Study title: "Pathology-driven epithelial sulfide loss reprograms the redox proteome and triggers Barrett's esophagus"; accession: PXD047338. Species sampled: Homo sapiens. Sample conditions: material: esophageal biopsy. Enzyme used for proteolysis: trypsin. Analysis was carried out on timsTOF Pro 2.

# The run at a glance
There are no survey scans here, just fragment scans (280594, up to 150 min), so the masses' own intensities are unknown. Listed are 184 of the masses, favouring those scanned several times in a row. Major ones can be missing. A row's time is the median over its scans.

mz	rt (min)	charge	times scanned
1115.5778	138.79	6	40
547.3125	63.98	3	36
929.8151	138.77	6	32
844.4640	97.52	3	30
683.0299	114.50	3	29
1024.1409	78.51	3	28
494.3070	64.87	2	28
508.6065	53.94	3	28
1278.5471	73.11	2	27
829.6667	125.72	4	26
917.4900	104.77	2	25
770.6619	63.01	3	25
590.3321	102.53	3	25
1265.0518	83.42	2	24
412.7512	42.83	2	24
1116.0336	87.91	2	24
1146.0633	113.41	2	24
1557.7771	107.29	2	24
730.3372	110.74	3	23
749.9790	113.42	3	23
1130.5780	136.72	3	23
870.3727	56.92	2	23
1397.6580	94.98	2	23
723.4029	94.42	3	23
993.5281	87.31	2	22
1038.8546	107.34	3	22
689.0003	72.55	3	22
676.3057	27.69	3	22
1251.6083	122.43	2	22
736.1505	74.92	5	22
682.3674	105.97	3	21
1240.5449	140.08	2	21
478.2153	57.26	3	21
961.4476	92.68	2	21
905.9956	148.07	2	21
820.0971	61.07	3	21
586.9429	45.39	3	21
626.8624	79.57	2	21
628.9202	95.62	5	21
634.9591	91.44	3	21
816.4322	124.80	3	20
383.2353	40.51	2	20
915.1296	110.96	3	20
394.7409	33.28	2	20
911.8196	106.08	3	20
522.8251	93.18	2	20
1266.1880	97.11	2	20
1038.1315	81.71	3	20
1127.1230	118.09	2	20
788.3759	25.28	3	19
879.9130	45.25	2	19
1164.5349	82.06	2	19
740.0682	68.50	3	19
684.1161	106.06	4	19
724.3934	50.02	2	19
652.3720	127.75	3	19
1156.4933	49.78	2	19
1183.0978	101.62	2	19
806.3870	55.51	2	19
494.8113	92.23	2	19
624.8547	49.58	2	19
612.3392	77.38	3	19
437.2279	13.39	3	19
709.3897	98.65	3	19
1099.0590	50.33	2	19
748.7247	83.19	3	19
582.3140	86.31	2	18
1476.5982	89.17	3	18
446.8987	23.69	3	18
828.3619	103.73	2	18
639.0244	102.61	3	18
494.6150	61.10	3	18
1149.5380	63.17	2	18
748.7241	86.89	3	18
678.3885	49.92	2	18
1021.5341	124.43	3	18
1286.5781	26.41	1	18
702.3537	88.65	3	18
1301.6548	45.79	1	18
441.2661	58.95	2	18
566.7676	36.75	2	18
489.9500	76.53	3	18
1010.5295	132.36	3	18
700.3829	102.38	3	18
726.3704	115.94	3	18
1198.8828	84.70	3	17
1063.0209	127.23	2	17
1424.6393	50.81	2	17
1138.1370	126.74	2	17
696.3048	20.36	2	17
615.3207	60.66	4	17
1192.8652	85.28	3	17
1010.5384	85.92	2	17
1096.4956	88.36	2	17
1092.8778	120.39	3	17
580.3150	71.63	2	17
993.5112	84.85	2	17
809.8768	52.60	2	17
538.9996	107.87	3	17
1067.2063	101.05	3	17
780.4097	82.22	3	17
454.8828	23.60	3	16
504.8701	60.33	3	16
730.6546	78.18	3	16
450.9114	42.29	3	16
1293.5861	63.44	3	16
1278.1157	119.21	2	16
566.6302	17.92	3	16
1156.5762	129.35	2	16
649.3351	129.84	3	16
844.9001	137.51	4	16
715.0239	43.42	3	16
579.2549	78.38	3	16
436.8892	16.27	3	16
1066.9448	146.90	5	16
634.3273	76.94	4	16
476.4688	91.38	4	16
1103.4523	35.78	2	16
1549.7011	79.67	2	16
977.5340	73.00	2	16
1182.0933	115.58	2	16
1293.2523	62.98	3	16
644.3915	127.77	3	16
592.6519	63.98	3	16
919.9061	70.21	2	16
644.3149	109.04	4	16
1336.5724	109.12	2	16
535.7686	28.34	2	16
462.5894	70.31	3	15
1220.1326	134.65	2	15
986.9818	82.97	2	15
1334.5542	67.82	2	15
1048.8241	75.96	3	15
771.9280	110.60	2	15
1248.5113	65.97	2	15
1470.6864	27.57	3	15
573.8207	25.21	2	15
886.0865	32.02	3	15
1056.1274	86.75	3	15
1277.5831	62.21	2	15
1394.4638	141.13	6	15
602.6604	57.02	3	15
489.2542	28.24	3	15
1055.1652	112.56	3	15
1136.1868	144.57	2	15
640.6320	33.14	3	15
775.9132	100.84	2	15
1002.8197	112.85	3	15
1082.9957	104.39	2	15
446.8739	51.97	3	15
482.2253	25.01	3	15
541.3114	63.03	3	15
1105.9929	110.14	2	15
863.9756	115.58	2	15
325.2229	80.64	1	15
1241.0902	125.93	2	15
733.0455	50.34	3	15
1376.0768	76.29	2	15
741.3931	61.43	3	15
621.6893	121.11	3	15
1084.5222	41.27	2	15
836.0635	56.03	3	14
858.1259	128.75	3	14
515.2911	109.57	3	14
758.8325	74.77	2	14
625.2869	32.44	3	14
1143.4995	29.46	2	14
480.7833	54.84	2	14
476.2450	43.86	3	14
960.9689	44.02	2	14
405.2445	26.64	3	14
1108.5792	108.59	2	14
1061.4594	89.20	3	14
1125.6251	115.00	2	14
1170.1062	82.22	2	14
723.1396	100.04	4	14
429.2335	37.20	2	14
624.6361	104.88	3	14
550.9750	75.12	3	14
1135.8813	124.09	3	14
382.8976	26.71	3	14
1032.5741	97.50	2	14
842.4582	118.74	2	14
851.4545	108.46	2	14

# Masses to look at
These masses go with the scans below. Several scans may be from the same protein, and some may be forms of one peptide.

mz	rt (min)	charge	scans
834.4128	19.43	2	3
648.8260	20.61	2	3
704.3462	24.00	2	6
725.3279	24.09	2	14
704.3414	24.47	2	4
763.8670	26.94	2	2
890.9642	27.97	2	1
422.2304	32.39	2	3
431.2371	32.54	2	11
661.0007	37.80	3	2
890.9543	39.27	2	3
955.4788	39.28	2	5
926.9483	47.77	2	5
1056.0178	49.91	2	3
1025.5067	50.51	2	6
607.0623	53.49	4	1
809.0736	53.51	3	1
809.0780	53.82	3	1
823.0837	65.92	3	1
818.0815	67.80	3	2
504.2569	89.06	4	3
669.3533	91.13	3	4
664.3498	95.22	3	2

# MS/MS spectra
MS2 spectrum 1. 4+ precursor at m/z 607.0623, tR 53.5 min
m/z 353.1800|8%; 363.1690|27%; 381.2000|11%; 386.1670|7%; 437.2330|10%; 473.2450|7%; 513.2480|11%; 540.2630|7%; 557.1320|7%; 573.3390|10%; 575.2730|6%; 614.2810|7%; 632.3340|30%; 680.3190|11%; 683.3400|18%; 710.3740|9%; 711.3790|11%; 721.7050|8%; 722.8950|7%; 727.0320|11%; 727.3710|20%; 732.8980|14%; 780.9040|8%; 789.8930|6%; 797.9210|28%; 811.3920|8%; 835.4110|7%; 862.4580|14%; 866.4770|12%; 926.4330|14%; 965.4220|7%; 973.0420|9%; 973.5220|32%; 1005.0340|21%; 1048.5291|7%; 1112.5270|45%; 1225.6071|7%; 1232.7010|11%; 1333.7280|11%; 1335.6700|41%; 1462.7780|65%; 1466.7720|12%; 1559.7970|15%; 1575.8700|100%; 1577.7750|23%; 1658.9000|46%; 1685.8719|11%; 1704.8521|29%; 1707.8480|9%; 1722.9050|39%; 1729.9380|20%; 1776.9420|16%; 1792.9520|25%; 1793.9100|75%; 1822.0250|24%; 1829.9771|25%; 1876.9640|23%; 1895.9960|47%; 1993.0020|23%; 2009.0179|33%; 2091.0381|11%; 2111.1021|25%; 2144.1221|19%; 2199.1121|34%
What each peak is: 573.3390 (y4) | 1232.7010 (y10) | 1333.7280 (y11) | 1462.7780 (y12) | 1575.8700 (y13) | 1722.9050 (y14) | 1793.9100 (y15) | 632.3340 (y16^3) | 2009.0179 (y17) | 1005.0340 (y17^2) | 722.8950 (y12-H2O^2) | 1658.9000 (y14-CH4SO) | 1729.9380 (y15-CH4SO) | 1776.9420 (y15-NH3) | 1876.9640 (y16-H2O) | 614.2810 (b6-H2O)
Assignment: EVSTNTAM(ox)IQ(deam)TSKTEITELRR - uncertain, 45%; EVSTNTAM(ox)IQTSKTEITELRR selected as M+1 - outside chance, 15%
A deamidated peptide is hard to tell from a heavier isotope of the unmodified one.

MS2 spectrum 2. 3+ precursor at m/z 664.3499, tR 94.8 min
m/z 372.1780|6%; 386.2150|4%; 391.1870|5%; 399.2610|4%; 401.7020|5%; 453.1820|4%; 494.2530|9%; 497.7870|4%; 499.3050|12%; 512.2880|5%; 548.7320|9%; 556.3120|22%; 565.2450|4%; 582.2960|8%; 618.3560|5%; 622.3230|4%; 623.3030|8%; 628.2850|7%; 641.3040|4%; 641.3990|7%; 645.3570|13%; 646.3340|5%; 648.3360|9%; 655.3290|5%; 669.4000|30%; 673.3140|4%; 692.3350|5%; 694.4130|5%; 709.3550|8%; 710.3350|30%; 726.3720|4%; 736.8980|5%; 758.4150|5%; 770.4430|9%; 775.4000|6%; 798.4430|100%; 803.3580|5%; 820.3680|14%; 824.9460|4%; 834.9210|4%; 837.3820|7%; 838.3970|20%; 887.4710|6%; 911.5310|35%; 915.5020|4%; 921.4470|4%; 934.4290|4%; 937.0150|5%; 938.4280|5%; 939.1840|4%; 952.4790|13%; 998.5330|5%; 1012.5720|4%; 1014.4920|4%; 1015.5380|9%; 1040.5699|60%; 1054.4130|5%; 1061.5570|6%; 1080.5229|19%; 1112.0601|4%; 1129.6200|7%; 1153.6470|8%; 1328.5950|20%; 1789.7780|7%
What each peak is: 623.3030 (y5) | 710.3350 (y6) | 838.3970 (y7) | 1080.5229 (y9) | 499.3050 (b4) | 556.3120 (b5) | 669.4000 (b6) | 798.4430 (b7) | 911.5310 (b8) | 1040.5699 (b9) | 1153.6470 (b10) | 646.3340 (y6-CH4SO) | 692.3350 (y6-H2O) | 709.3550 (y12-H2O^2) | 770.4430 (a7) | 1012.5720 (a9)
Assignment: RTLQGLEIELQSQ(deam)LSM(ox)K - uncertain, 45%; RTIQGLEIELQSQ(deam)LSM(ox)K - uncertain, 45%; RTLQGLEIELQ(deam)SQLSM(ox)K - outside chance, 5%

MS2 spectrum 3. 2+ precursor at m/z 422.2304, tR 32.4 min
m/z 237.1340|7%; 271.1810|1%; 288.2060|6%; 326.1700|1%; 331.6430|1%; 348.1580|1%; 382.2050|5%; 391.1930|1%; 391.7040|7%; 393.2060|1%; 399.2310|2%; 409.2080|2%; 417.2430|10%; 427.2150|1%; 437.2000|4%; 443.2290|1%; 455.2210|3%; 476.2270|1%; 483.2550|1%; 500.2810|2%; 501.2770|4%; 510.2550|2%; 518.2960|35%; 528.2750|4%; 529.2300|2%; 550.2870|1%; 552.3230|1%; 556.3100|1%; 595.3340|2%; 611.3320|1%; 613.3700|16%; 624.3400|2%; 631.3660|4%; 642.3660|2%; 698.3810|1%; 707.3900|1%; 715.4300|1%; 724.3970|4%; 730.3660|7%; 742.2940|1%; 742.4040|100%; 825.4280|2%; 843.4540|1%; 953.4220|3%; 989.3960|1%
What each peak is: 288.2060 (y2) | 417.2430 (y3) | 518.2960 (y4) | 631.3660 (y5) | 742.4040 (y6) | 326.1700 (b3) | 427.2150 (b4) | 271.1810 (y2-NH3) | 399.2310 (y3-H2O) | 500.2810 (y4-H2O) | 613.3700 (y5-H2O) | 724.3970 (y6-H2O) | 409.2080 (b4-H2O) | 843.4540 (precursor)
Assignment: TE(-h2o)ITELR - favoured, 75%; TEIT(-h2o)ELR - outside chance, 10%
Positional isomers that this scan does not fully resolve.

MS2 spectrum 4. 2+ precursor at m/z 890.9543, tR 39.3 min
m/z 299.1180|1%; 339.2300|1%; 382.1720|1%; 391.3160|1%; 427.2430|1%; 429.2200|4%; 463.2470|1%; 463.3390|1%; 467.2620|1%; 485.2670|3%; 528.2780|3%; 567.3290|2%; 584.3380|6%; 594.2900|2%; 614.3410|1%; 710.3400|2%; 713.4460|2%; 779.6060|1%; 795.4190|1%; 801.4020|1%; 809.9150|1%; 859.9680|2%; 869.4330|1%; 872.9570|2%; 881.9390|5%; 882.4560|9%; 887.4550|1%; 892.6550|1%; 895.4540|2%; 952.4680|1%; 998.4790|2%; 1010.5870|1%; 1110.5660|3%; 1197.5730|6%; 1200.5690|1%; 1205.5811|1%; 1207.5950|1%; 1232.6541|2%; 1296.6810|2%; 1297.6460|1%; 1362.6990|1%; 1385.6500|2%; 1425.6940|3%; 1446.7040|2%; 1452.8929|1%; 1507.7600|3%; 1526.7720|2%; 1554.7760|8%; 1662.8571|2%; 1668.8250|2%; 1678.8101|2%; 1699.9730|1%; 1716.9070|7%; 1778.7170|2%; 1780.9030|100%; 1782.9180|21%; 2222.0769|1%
What each peak is: 463.2470 (y4) | 895.4540 (y8) | 1110.5660 (y10) | 1197.5730 (y11) | 1425.6940 (y13) | 485.2670 (b4) | 584.3380 (b5) | 1205.5811 (b11) | 1446.7040 (b13) | 467.2620 (b4-H2O) | 869.4330 (b8-NH3) | 594.2900 (b11-H2O^2) | 881.9390 (precursor-H2O^2) | 882.4560 (precursor-NH3^2) | 1780.9030 (precursor)
Assignment: LNKEVSTNTAM(ox)IQTSK - secure, 99%

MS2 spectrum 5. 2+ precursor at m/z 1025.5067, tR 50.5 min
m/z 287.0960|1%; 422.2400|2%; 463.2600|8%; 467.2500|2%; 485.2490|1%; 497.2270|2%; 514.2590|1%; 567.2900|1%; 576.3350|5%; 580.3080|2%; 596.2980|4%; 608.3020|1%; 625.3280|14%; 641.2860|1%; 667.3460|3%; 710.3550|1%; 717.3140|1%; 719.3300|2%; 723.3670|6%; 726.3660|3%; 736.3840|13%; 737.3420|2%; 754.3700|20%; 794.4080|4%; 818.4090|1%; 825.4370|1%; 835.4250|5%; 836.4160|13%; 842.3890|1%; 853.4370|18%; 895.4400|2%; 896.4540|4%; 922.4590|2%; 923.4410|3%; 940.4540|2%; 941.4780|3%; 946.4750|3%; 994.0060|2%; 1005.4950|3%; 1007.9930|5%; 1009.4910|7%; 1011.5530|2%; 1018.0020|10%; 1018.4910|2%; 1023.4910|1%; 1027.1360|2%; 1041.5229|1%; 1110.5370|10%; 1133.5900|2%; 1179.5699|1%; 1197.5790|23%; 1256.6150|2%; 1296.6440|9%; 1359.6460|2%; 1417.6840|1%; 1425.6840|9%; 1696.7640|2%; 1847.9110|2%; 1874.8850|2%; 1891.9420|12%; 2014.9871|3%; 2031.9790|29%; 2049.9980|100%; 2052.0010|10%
Against scan 4, the neutral mass is about 269.10 Da heavier. The peaks in common include scan 4's y8, y11 and y13. Shifted by that mass: that scan's b4 to 754.3700 (b7 here), b5 to 853.4370 (b8 here).
What each peak is: 576.3350 (y5) | 723.3670 (y6) | 794.4080 (y7) | 895.4400 (y8) | 1009.4910 (y9) | 1110.5370 (y10) | 1197.5790 (y11) | 1296.6440 (y12) | 1425.6840 (y13) | 1891.9420 (y17) | 946.4750 (y17^2) | 497.2270 (b5) | 625.3280 (b6) | 754.3700 (b7) | 853.4370 (b8) | 1041.5229 (b10) | 1256.6150 (b12) | 1179.5699 (y11-H2O) | 1874.8850 (y17-NH3) | 608.3020 (b6-NH3) | 737.3420 (b7-NH3) | 835.4250 (b8-H2O) | 836.4160 (b8-NH3) | 922.4590 (b9-H2O) | 923.4410 (b9-NH3) | 1023.4910 (b10-H2O) | 2049.9980 (precursor)
Assignment: SAE(-h2o)LNKEVSTNTAM(ox)IQTSK - favoured, 65%; S(-h2o)AELNKEVSTNTAM(ox)IQTSK - outside chance, 5%
Positional isomers that this scan does not fully resolve.

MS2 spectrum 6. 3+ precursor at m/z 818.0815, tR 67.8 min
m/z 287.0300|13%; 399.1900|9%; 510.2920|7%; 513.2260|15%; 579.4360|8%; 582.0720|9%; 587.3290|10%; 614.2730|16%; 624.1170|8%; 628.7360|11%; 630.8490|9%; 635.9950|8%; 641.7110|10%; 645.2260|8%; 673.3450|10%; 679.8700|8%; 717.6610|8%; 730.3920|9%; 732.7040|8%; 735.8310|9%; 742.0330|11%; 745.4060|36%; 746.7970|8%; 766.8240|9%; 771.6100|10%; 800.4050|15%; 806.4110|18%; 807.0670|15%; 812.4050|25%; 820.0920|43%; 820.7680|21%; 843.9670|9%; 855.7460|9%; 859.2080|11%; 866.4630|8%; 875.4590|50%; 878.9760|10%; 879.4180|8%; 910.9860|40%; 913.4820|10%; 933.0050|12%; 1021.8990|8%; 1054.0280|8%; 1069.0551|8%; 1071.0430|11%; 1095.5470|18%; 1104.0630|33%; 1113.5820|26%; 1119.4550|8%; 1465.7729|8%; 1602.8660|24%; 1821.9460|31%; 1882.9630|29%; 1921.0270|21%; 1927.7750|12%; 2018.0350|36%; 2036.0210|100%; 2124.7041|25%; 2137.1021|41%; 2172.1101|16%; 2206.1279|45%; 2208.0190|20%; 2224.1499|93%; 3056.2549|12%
What each peak is: 587.3290 (y9^2) | 630.8490 (y10^2) | 745.4060 (y12^2) | 1602.8660 (y13) | 875.4590 (y14^2) | 910.9860 (y15^2) | 2036.0210 (y17) | 2137.1021 (y18) | 1069.0551 (y18^2) | 2224.1499 (y19) | 866.4630 (y14-H2O^2) | 2018.0350 (y17-H2O) | 2206.1279 (y19-H2O) | 1104.0630 (y19-NH3^2) | 399.1900 (b4-H2O) | 513.2260 (b5-H2O) | 614.2730 (b6-H2O) | 812.4050 (precursor-NH3^3)
Assignment: EVSTNTAM(ox)IQTSK(fo)TEITELRR - outside chance, 25%

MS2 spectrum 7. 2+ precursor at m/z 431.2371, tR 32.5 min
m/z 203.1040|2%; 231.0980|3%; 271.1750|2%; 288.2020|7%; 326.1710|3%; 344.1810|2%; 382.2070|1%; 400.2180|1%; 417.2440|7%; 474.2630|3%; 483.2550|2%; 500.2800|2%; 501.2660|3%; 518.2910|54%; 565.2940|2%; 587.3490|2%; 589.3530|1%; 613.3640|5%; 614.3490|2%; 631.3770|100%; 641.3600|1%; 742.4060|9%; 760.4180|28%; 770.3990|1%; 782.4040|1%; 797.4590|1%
What each peak is: 288.2020 (y2) | 417.2440 (y3) | 518.2910 (y4) | 631.3770 (y5) | 760.4180 (y6) | 231.0980 (b2) | 344.1810 (b3) | 271.1750 (y2-NH3) | 400.2180 (y3-NH3) | 500.2800 (y4-H2O) | 501.2660 (y4-NH3) | 613.3640 (y5-H2O) | 614.3490 (y5-NH3) | 742.4060 (y6-H2O) | 326.1710 (b3-H2O) | 203.1040 (a2)
Assignment: TEITELR - secure, 99%

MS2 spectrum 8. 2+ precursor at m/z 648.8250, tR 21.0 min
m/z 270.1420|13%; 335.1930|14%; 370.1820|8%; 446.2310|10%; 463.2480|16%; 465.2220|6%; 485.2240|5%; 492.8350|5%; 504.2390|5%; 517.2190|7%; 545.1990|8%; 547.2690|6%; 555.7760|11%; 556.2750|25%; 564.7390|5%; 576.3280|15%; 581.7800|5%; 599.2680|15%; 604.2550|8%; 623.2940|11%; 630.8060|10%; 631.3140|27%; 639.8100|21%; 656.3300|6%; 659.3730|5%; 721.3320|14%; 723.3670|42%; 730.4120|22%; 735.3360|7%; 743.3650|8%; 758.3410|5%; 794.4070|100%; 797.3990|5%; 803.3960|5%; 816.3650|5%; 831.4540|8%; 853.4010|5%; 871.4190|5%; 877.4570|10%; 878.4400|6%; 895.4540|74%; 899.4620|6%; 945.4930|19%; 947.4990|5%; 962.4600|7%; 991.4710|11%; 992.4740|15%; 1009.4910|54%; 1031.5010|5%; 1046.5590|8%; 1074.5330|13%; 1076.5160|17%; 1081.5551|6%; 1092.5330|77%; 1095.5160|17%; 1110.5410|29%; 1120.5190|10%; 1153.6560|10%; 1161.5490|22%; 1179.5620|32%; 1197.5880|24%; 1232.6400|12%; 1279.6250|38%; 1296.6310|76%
Relative to scan 4, the neutral mass is about 484.26 Da lighter. Recurring here: scan 4's y4, y8, y10 and y11. Moved by the same mass: that scan's b11 to 721.3320 (b7 here), b13 to 962.4600 (b9 here).
What each peak is: 335.1930 (y3) | 463.2480 (y4) | 576.3280 (y5) | 723.3670 (y6) | 794.4070 (y7) | 895.4540 (y8) | 1009.4910 (y9) | 1110.5410 (y10) | 555.7760 (y10^2) | 1197.5880 (y11) | 721.3320 (b7) | 962.4600 (b9) | 446.2310 (y4-NH3) | 659.3730 (y6-CH4SO) | 730.4120 (y7-CH4SO) | 831.4540 (y8-CH4SO) | 877.4570 (y8-H2O) | 878.4400 (y8-NH3) | 945.4930 (y9-CH4SO) | 991.4710 (y9-H2O) | 992.4740 (y9-NH3) | 1092.5330 (y10-H2O) | 547.2690 (y10-NH3^2) | 1179.5620 (y11-H2O) | 270.1420 (b3-H2O) | 556.2750 (b6-H2O) | 639.8100 (precursor-H2O^2)
Assignment: VSTNTAM(ox)IQTSK - secure, 99%

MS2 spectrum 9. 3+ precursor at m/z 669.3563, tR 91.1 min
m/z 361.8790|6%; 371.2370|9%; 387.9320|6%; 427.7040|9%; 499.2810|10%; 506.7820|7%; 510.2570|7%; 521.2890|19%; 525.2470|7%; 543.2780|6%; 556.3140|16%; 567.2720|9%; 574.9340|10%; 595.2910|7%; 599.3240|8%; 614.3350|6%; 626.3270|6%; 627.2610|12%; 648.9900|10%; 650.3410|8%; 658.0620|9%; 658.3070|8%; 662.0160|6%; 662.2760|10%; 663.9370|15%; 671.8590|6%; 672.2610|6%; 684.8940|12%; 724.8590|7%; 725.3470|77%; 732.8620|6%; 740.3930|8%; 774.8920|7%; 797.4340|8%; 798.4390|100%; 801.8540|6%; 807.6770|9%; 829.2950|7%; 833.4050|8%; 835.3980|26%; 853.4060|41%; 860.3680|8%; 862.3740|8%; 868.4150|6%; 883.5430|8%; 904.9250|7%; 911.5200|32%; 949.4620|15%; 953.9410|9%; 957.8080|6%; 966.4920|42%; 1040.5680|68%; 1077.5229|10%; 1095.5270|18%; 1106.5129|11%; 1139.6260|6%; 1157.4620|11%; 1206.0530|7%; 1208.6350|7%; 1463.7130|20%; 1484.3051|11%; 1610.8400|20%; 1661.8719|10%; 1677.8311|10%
What each peak is: 510.2570 (y4) | 725.3470 (y6) | 853.4060 (y7) | 966.4920 (y8) | 1095.5270 (y9) | 1208.6350 (y10) | 371.2370 (b3) | 556.3140 (b5) | 798.4390 (b7) | 911.5200 (b8) | 1040.5680 (b9) | 835.3980 (y7-H2O) | 949.4620 (y8-NH3) | 1077.5229 (y9-H2O) | 740.3930 (b13-NH3^2)
Assignment: RTLQGLEIELQSQLSM(diox)K - uncertain, 45%; RTIQGLEIELQSQLSM(diox)K - uncertain, 45%
I/L variants: identical fragment masses.

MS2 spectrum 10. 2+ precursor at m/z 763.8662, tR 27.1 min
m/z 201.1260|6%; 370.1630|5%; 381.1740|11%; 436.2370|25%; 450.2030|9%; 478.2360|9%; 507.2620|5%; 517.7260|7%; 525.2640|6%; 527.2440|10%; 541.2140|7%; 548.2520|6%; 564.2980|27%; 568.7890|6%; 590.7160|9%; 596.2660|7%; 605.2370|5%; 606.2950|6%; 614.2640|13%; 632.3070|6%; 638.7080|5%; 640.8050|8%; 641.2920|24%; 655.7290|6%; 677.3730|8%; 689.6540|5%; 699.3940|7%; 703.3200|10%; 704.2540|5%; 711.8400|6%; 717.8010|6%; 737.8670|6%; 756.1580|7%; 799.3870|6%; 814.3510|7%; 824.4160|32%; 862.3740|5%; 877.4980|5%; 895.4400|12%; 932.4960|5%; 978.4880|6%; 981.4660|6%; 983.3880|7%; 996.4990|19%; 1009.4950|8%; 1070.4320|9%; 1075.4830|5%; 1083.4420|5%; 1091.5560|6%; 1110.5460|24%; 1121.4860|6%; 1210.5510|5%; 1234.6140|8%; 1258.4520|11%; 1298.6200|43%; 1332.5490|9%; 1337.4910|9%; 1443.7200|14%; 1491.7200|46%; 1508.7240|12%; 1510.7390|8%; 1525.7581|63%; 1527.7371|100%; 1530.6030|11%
What each peak is: 436.2370 (y4) | 564.2980 (y5) | 677.3730 (y6) | 824.4160 (y7) | 895.4400 (y8) | 996.4990 (y9) | 1110.5460 (y10) | 606.2950 (y11^2) | 1298.6200 (y12) | 703.3200 (b7) | 932.4960 (y9-CH4SO) | 978.4880 (y9-H2O) | 1234.6140 (y12-CH4SO) | 640.8050 (y12-H2O^2) | 641.2920 (y12-NH3^2) | 614.2640 (b6-H2O) | 201.1260 (a2)
Assignment: EVSTNTAM(ox)IQTSKT - secure, 99%

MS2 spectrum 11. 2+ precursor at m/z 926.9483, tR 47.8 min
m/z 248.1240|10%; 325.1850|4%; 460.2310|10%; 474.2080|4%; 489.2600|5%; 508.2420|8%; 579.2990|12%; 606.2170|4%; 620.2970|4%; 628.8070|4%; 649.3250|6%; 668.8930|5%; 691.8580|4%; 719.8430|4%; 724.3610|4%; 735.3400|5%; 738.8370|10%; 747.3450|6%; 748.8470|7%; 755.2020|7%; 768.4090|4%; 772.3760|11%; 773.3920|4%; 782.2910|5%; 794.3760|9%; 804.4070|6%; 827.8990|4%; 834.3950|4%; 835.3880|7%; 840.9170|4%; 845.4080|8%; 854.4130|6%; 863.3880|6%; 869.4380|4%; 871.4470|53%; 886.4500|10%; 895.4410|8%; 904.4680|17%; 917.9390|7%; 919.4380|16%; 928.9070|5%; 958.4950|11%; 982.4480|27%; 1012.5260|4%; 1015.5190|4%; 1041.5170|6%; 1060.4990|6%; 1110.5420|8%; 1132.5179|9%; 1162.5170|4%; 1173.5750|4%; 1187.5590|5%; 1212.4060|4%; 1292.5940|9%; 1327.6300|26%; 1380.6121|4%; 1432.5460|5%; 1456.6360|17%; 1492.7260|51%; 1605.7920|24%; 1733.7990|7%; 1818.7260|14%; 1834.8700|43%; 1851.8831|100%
What each peak is: 248.1240 (y2) | 508.2420 (y4) | 794.3760 (y7) | 982.4480 (y9) | 772.3760 (b7) | 871.4470 (b8) | 958.4950 (b9) | 1173.5750 (b11) | 1605.7920 (b15) | 854.4130 (b8-NH3) | 1041.5170 (b10-H2O) | 628.8070 (b12-H2O^2) | 1327.6300 (b13-H2O) | 917.9390 (precursor-H2O^2)
Assignment: SAELNKEVSTNTAM(ox)IQT - favoured, 65%

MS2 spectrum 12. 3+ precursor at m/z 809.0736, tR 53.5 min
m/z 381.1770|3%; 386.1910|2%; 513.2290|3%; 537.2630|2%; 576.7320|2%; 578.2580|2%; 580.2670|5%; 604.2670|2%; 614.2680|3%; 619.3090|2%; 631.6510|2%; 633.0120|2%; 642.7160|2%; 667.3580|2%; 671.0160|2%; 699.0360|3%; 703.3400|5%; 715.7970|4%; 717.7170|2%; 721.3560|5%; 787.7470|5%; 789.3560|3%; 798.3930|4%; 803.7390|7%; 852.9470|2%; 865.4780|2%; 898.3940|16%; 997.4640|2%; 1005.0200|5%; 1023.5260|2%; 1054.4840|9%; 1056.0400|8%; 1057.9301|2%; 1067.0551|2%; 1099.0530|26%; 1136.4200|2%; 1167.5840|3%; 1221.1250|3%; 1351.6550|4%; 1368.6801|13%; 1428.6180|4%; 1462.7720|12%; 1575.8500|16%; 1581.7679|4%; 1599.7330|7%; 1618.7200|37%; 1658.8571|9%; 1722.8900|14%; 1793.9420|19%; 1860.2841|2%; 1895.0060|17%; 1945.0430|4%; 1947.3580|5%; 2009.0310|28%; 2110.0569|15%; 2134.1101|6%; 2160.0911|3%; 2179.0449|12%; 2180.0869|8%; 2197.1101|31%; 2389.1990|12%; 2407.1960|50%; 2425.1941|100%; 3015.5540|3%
Relative to scan 10, this peptide measures about 898.48 Da heavier. Shifted by that mass: scan 10's y5 to 1462.7720 (y12 here), y6 to 1575.8500 (y13 here), y7 to 1722.8900 (y14 here), y8 to 1793.9420 (y15 here), y9 to 1895.0060 (y16 here).
What each peak is: 1462.7720 (y12) | 1575.8500 (y13) | 1722.8900 (y14) | 1793.9420 (y15) | 1895.0060 (y16) | 2009.0310 (y17) | 1005.0200 (y17^2) | 2110.0569 (y18) | 2197.1101 (y19) | 1099.0530 (y19^2) | 852.9470 (y14-H2O^2) | 2180.0869 (y19-NH3) | 1067.0551 (y19-CH4SO^2) | 513.2290 (b5-H2O) | 614.2680 (b6-H2O) | 787.7470 (precursor-CH4SO^3)
Assignment: EVSTNTAM(ox)IQ(deam)TSKTEITELRR - favoured, 75%

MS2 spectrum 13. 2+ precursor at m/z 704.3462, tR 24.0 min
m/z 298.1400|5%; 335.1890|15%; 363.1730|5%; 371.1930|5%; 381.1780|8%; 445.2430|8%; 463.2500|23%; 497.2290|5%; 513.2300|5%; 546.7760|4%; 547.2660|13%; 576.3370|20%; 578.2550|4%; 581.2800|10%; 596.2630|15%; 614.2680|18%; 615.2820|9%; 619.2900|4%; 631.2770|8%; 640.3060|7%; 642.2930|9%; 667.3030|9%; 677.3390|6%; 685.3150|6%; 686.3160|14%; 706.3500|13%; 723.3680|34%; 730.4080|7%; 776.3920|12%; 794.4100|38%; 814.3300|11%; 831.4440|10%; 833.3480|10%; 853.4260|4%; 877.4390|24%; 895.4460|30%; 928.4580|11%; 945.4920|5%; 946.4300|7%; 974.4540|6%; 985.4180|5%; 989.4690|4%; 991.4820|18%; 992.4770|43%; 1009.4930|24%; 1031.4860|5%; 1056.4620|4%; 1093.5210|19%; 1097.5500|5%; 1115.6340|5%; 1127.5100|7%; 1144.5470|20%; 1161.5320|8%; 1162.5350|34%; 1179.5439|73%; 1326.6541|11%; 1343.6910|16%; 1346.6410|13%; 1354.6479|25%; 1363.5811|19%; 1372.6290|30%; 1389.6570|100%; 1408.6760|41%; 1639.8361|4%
What each peak is: 335.1890 (y3) | 463.2500 (y4) | 576.3370 (y5) | 723.3680 (y6) | 794.4100 (y7) | 895.4460 (y8) | 1009.4930 (y9) | 546.7760 (y10^2) | 1179.5439 (y11) | 513.2300 (b5) | 614.2680 (b6) | 685.3150 (b7) | 445.2430 (y4-H2O) | 706.3500 (y6-NH3) | 730.4080 (y7-CH4SO) | 776.3920 (y7-H2O) | 877.4390 (y8-H2O) | 945.4920 (y9-CH4SO) | 991.4820 (y9-H2O) | 992.4770 (y9-NH3) | 1162.5350 (y11-NH3) | 581.2800 (y11-H2O^2) | 298.1400 (b3-H2O) | 381.1780 (b4-H2O) | 596.2630 (b6-H2O) | 667.3030 (b7-H2O) | 814.3300 (b8-H2O) | 1056.4620 (b10-NH3)
Assignment: EVST(-h2o)NTAM(ox)IQTSK - uncertain, 40%; EVS(-h2o)TNTAM(ox)IQTSK - outside chance, 35%; EVSTNT(-h2o)AM(ox)IQTSK - outside chance, 10%
Positional isomers that this scan does not fully resolve.

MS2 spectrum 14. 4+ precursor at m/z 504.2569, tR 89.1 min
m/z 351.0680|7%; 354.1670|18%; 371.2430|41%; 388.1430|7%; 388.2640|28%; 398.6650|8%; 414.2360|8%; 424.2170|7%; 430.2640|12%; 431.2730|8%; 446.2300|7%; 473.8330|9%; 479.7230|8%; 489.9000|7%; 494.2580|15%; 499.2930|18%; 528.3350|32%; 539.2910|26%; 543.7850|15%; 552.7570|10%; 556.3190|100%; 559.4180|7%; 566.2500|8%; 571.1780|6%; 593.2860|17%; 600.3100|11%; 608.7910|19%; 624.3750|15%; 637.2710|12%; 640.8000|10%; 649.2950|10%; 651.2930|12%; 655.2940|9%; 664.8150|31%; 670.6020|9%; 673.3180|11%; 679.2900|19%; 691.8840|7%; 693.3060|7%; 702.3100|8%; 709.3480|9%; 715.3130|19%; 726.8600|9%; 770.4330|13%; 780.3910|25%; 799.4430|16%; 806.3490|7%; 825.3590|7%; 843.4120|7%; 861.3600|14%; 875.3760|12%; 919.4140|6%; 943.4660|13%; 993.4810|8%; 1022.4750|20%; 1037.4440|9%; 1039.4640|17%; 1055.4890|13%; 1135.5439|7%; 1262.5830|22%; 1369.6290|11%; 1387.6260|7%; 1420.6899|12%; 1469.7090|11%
What each peak is: 494.2580 (y4) | 709.3480 (y6) | 608.7910 (y10^2) | 673.3180 (y11^2) | 371.2430 (b3) | 499.2930 (b4) | 556.3190 (b5) | 430.2640 (y4-CH4SO) | 664.8150 (y11-NH3^2) | 539.2910 (b5-NH3)
Assignment: RTLQGLEIELQSQLSM(ox)K, carrying an aluminium ion in place of three protons (+23.958 Da) at an undetermined site - outside chance, 20%; RTIQGLEIELQSQLSM(ox)K plus an aluminium ion in place of three protons (+23.958 Da), site not determined - outside chance, 20%
I/L variants: identical fragment masses.

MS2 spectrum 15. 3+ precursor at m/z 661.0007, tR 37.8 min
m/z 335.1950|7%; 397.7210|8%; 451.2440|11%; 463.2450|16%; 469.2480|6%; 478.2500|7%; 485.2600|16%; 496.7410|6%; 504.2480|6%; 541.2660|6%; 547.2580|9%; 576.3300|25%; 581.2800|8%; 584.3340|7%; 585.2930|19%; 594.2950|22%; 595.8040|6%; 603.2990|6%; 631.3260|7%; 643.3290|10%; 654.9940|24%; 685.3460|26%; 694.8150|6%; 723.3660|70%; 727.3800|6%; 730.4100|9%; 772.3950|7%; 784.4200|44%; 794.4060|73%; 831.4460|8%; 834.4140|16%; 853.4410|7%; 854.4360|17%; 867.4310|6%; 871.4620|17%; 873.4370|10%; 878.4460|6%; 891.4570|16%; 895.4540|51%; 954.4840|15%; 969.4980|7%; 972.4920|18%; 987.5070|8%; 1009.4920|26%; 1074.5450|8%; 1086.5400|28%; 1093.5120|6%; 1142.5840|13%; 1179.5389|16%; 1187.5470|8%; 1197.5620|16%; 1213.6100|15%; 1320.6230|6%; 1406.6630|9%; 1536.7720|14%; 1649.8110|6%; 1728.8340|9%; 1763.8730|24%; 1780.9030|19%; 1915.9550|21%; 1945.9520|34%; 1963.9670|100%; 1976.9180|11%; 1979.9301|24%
Against scan 4, this peptide measures about 200.09 Da heavier. Shared peaks include scan 4's y4, y8 and y11. Shifted by that mass: that scan's b4 to 685.3460 (b6 here), b5 to 784.4200 (b7 here).
What each peak is: 335.1950 (y3) | 463.2450 (y4) | 576.3300 (y5) | 723.3660 (y6) | 794.4060 (y7) | 895.4540 (y8) | 1009.4920 (y9) | 1197.5620 (y11) | 834.4140 (y15^2) | 1780.9030 (y16) | 685.3460 (b6) | 784.4200 (b7) | 871.4620 (b8) | 972.4920 (b9) | 1086.5400 (b10) | 594.2950 (b11^2) | 730.4100 (y7-CH4SO) | 496.7410 (y9-NH3^2) | 1093.5120 (y10-NH3) | 547.2580 (y10-NH3^2) | 1179.5389 (y11-H2O) | 1536.7720 (y14-NH3) | 1649.8110 (y15-H2O) | 1763.8730 (y16-NH3) | 853.4410 (b8-H2O) | 854.4360 (b8-NH3) | 954.4840 (b9-H2O) | 585.2930 (b11-H2O^2) | 694.8150 (b13-NH3^2) | 654.9940 (precursor-H2O^3)
Assignment: AELNKEVSTNTAM(ox)IQTSK - secure, 99%

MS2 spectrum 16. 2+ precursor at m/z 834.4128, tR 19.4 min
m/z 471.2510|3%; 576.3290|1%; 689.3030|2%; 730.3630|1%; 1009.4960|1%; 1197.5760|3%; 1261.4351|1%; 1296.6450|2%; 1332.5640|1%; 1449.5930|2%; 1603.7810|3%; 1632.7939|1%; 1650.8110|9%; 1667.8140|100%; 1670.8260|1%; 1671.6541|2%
Compared with scan 15, the neutral mass is about 313.17 Da lighter. Shared peaks include that scan's y5, y9 and y11. Moved by the same mass: scan 15's b7 to 471.2510 (b4 here).
What each peak is: 576.3290 (y5) | 1009.4960 (y9) | 1197.5760 (y11) | 1296.6450 (y12) | 471.2510 (b4) | 1667.8140 (precursor)
Assignment: NKEVSTNTAM(ox)IQTSK - probable, 90%

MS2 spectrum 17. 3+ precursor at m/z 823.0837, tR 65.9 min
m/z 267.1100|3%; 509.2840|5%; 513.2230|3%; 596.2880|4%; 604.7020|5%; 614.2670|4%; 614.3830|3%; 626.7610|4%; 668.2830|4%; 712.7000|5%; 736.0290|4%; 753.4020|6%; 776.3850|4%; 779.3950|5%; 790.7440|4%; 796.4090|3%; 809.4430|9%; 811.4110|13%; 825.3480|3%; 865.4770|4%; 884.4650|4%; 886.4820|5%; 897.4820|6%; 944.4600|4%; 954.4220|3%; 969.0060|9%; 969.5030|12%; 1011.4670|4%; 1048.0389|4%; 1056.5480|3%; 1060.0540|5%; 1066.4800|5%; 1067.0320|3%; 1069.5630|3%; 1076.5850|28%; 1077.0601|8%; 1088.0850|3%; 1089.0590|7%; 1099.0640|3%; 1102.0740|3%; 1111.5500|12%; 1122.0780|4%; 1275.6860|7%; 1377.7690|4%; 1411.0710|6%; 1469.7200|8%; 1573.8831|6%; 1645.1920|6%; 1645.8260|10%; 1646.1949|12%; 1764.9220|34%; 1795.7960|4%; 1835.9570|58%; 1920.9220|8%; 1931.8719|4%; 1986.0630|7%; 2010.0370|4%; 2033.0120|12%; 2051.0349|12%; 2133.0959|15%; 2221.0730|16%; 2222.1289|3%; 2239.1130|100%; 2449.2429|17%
What each peak is: 509.2840 (y8^2) | 1275.6860 (y10) | 809.4430 (y13^2) | 1764.9220 (y14) | 1835.9570 (y15) | 969.0060 (y16^2) | 2051.0349 (y17) | 2239.1130 (y19) | 2033.0120 (y17-H2O) | 2221.0730 (y19-H2O) | 2222.1289 (y19-NH3) | 1111.5500 (y19-NH3^2) | 513.2230 (b5-H2O) | 614.2670 (b6-H2O) | 969.5030 (y16^2 iso1)
Assignment: EVSTNTAM(ox)IQTSK(carb)TEITELRR - outside chance, 25%

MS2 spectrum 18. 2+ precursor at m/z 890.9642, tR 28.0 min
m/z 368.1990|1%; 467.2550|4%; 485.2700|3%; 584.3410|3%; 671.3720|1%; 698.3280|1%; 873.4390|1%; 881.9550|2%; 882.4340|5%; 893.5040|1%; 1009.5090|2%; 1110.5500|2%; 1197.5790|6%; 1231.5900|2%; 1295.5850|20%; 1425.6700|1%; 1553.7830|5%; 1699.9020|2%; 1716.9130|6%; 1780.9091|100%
The same precursor as scan 4, but 11 min earlier. Shared peaks include scan 4's b4, b5, y10, y11 and y13.
What each peak is: 1009.5090 (y9) | 1110.5500 (y10) | 1197.5790 (y11) | 1425.6700 (y13) | 1553.7830 (y14) | 485.2700 (b4) | 584.3410 (b5) | 671.3720 (b6) | 467.2550 (b4-H2O) | 881.9550 (precursor-H2O^2) | 882.4340 (precursor-NH3^2) | 1780.9091 (precursor)
Assignment: LNKEVSTNTAM(ox)IQTSK - probable, 90%

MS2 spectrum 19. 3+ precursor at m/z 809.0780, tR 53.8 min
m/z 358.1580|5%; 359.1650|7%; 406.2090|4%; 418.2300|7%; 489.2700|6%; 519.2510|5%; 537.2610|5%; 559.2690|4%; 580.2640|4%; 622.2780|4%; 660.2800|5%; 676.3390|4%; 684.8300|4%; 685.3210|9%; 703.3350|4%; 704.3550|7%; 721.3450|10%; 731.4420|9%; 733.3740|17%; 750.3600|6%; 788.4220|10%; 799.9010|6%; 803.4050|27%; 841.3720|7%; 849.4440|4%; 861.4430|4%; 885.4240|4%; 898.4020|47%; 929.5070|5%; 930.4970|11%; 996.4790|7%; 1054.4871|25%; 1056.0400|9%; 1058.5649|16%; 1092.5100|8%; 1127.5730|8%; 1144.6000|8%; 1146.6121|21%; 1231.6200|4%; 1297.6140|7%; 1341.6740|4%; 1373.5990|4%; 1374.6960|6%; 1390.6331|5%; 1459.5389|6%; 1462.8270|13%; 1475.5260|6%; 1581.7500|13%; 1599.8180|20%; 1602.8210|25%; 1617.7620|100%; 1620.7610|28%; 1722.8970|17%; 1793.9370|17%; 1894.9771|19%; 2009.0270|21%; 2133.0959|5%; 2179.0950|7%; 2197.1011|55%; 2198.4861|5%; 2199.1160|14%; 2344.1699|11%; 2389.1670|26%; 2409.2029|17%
What each peak is: 1722.8970 (y14) | 1793.9370 (y15) | 1894.9771 (y16) | 2009.0270 (y17) | 2197.1011 (y19) | 2133.0959 (y19-CH4SO) | 2179.0950 (y19-H2O) | 803.4050 (precursor-NH3^3) | 418.2300 (int TSKT)
Assignment: EVSTNTAM(ox)IQ(deam)TSKTEITELRR - outside chance, 35%

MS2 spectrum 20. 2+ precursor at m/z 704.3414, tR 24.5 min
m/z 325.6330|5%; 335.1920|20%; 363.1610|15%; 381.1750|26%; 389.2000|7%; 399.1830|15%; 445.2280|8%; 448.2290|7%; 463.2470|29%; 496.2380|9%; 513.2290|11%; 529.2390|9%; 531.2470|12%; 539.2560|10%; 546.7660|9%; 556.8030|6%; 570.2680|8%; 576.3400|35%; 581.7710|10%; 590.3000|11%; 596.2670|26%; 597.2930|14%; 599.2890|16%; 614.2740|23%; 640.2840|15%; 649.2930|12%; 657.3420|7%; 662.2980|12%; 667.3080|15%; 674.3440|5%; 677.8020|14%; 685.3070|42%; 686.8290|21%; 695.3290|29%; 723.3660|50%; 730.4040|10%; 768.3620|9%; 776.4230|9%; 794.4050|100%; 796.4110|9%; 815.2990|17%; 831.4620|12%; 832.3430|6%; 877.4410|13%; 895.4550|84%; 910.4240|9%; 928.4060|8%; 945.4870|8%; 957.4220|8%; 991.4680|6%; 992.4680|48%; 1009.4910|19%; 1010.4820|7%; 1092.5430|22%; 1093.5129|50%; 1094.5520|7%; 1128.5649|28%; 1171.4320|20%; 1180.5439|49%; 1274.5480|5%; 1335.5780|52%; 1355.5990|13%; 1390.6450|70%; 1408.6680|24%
Against scan 8, this peptide measures about 111.03 Da heavier. The peaks in common include scan 8's y3, y4, y5, y6, y7, y8 and y9.
What each peak is: 335.1920 (y3) | 463.2470 (y4) | 576.3400 (y5) | 723.3660 (y6) | 794.4050 (y7) | 895.4550 (y8) | 448.2290 (y8^2) | 1009.4910 (y9) | 1092.5430 (y10) | 546.7660 (y10^2) | 399.1830 (b4) | 513.2290 (b5) | 614.2740 (b6) | 685.3070 (b7) | 832.3430 (b8) | 730.4040 (y7-CH4SO) | 389.2000 (y7-NH3^2) | 877.4410 (y8-H2O) | 991.4680 (y9-H2O) | 992.4680 (y9-NH3) | 496.2380 (y9-H2O^2) | 581.7710 (y11-NH3^2) | 381.1750 (b4-H2O) | 596.2670 (b6-H2O) | 667.3080 (b7-H2O) | 928.4060 (b9-NH3) | 695.3290 (precursor-H2O^2)
Assignment: EVST(-h2o)NTAM(ox)IQTSK - uncertain, 50%; E(-h2o)VSTNTAM(ox)IQTSK - outside chance, 35%
Positional isomers that this scan does not fully resolve.

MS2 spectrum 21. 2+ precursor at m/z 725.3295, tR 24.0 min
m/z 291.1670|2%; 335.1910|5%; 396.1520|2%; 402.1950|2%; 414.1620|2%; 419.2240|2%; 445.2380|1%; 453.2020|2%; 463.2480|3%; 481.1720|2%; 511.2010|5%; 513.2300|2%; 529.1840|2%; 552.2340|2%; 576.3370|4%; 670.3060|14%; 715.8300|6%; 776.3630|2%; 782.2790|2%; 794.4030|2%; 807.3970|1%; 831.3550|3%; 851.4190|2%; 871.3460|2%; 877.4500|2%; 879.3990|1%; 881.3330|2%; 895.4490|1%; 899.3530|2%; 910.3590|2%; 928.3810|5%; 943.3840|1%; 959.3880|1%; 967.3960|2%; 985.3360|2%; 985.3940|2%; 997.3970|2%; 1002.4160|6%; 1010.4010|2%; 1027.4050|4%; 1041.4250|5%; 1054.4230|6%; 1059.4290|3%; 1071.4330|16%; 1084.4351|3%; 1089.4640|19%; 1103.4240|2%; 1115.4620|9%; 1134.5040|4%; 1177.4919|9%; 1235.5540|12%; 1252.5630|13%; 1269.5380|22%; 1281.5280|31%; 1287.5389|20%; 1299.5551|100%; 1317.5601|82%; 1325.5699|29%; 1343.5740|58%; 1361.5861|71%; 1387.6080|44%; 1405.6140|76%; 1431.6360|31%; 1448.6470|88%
What each peak is: 335.1910 (y3) | 463.2480 (y4) | 576.3370 (y5) | 794.4030 (y7) | 895.4490 (y8) | 1115.4620 (b10) | 445.2380 (y4-H2O) | 877.4500 (y8-H2O)
Assignment: EVSTNTAM(ox)IQTSK with an aluminium ion in place of three protons (+23.958 Da); the site is not settled - outside chance, 35%

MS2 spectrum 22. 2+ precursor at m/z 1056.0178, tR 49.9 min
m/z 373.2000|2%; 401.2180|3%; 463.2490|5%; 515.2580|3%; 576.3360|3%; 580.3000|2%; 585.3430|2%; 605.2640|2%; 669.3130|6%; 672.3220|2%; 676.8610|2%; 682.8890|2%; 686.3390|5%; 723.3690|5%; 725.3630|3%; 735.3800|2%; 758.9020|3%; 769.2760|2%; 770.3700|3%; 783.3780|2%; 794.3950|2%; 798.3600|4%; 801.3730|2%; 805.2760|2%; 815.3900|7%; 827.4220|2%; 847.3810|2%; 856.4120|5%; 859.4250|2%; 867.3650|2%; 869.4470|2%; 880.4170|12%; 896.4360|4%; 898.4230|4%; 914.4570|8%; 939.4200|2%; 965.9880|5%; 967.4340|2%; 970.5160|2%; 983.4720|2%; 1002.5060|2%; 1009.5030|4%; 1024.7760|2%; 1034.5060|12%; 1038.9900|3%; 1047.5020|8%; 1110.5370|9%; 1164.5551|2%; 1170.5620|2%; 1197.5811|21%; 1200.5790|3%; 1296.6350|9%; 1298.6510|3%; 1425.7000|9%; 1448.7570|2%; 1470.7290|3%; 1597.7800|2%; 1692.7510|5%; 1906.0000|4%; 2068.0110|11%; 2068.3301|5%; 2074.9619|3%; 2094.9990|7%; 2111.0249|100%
Relative to scan 15, the neutral mass is about 130.04 Da heavier. Recurring here: scan 15's y4, y5, y6, y7, y9 and y11. Shifted by that mass: that scan's b6 to 815.3900 (b7 here), b7 to 914.4570 (b8 here).
What each peak is: 463.2490 (y4) | 576.3360 (y5) | 723.3690 (y6) | 794.3950 (y7) | 1009.5030 (y9) | 1110.5370 (y10) | 1197.5811 (y11) | 1296.6350 (y12) | 1425.7000 (y13) | 686.3390 (b6) | 815.3900 (b7) | 914.4570 (b8) | 669.3130 (b6-NH3) | 798.3600 (b7-NH3) | 896.4360 (b8-H2O) | 983.4720 (b9-H2O) | 880.4170 (b16-NH3^2) | 1047.5020 (precursor-NH3^2) | 2111.0249 (precursor)
Assignment: SAELNK(carb)EVSTNTAM(ox)IQTSK - probable, 90%

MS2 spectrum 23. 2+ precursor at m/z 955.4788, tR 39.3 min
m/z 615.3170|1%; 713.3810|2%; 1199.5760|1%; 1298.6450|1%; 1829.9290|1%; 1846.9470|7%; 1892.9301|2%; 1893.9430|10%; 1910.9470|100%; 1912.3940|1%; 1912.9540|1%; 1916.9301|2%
What each peak is: 713.3810 (b6)
Assignment: ELNKEVSTNTAM(ox)IQTSK - uncertain, 50%

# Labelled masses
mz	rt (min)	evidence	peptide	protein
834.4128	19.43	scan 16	NKEVSTNTAM(ox)IQTSK	KRT13 (or a close relative), a contaminant
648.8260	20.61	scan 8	VSTNTAM(ox)IQTSK	KRT13 (or a close relative), a contaminant
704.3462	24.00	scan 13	EVST(-h2o)NTAM(ox)IQTSK (site uncertain)	KRT13 (or a close relative), a contaminant
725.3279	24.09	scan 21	EVSTNTAM(ox)IQTSK with an aluminium ion in place of three protons (+23.958 Da) (unlocalised) (only a guess)	KRT13 (or a close relative), a contaminant, if the peptide is right
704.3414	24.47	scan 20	EVST(-h2o)NTAM(ox)IQTSK (site uncertain)	KRT13 (or a close relative), a contaminant
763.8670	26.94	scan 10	EVSTNTAM(ox)IQTSKT	KRT13 (or a close relative), a contaminant
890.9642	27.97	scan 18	LNKEVSTNTAM(ox)IQTSK	KRT13 (or a close relative), a contaminant
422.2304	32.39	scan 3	TE(-h2o)ITELR (site uncertain)	KRT13 (or a close relative), a contaminant
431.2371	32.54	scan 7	TEITELR	KRT13 (or a close relative), a contaminant
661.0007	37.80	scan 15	AELNKEVSTNTAM(ox)IQTSK	KRT13 (or a close relative), a contaminant
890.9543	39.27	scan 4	LNKEVSTNTAM(ox)IQTSK	KRT13 (or a close relative), a contaminant
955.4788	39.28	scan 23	ELNKEVSTNTAM(ox)IQTSK (uncertain)	KRT13 (or a close relative), a contaminant, if the peptide is right
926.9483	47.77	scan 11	SAELNKEVSTNTAM(ox)IQT (uncertain)	KRT13 (or a close relative), a contaminant, if the peptide is right
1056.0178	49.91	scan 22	SAELNK(carb)EVSTNTAM(ox)IQTSK	KRT13 (or a close relative), a contaminant
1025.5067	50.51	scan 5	SAE(-h2o)LNKEVSTNTAM(ox)IQTSK (uncertain)	KRT13 (or a close relative), a contaminant, if the peptide is right
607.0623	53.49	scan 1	EVSTNTAM(ox)IQ(deam)TSKTEITELRR (only a guess)	KRT13 (or a close relative), a contaminant, if the peptide is right
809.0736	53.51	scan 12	EVSTNTAM(ox)IQ(deam)TSKTEITELRR (uncertain)	KRT13 (or a close relative), a contaminant, if the peptide is right
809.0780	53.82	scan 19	EVSTNTAM(ox)IQ(deam)TSKTEITELRR (only a guess)	KRT13 (or a close relative), a contaminant, if the peptide is right
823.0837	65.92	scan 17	EVSTNTAM(ox)IQTSK(carb)TEITELRR (only a guess)	KRT13 (or a close relative), a contaminant, if the peptide is right
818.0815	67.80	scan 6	EVSTNTAM(ox)IQTSK(fo)TEITELRR (only a guess)	KRT13 (or a close relative), a contaminant, if the peptide is right
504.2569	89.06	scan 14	RTLQGLEIELQSQLSM(ox)K plus an aluminium ion in place of three protons (+23.958 Da), site not determined (only a guess)	KRT13 (or a close relative), a contaminant, if the peptide is right
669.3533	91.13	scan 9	RTLQGLEIELQSQLSM(diox)K (I or L uncertain)	KRT13 (or a close relative), a contaminant
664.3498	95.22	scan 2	RTLQGLEIELQSQ(deam)LSM(ox)K (site uncertain)	KRT13 (or a close relative), a contaminant

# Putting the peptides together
- Scans 2, 3, 4, 7, 8, 9, 10, 13, 15, 16, 18, 20 and 22: 9 peptides of Keratin, type I cytoskeletal 13 (KRT13, P13646), a common contaminant. These scans cover residues 300-342 of its 458 residues. 1 of the peptides could also come from a close relative. Scans 1, 5, 6, 11, 12, 14, 17, 19, 21 and 23 may belong here too.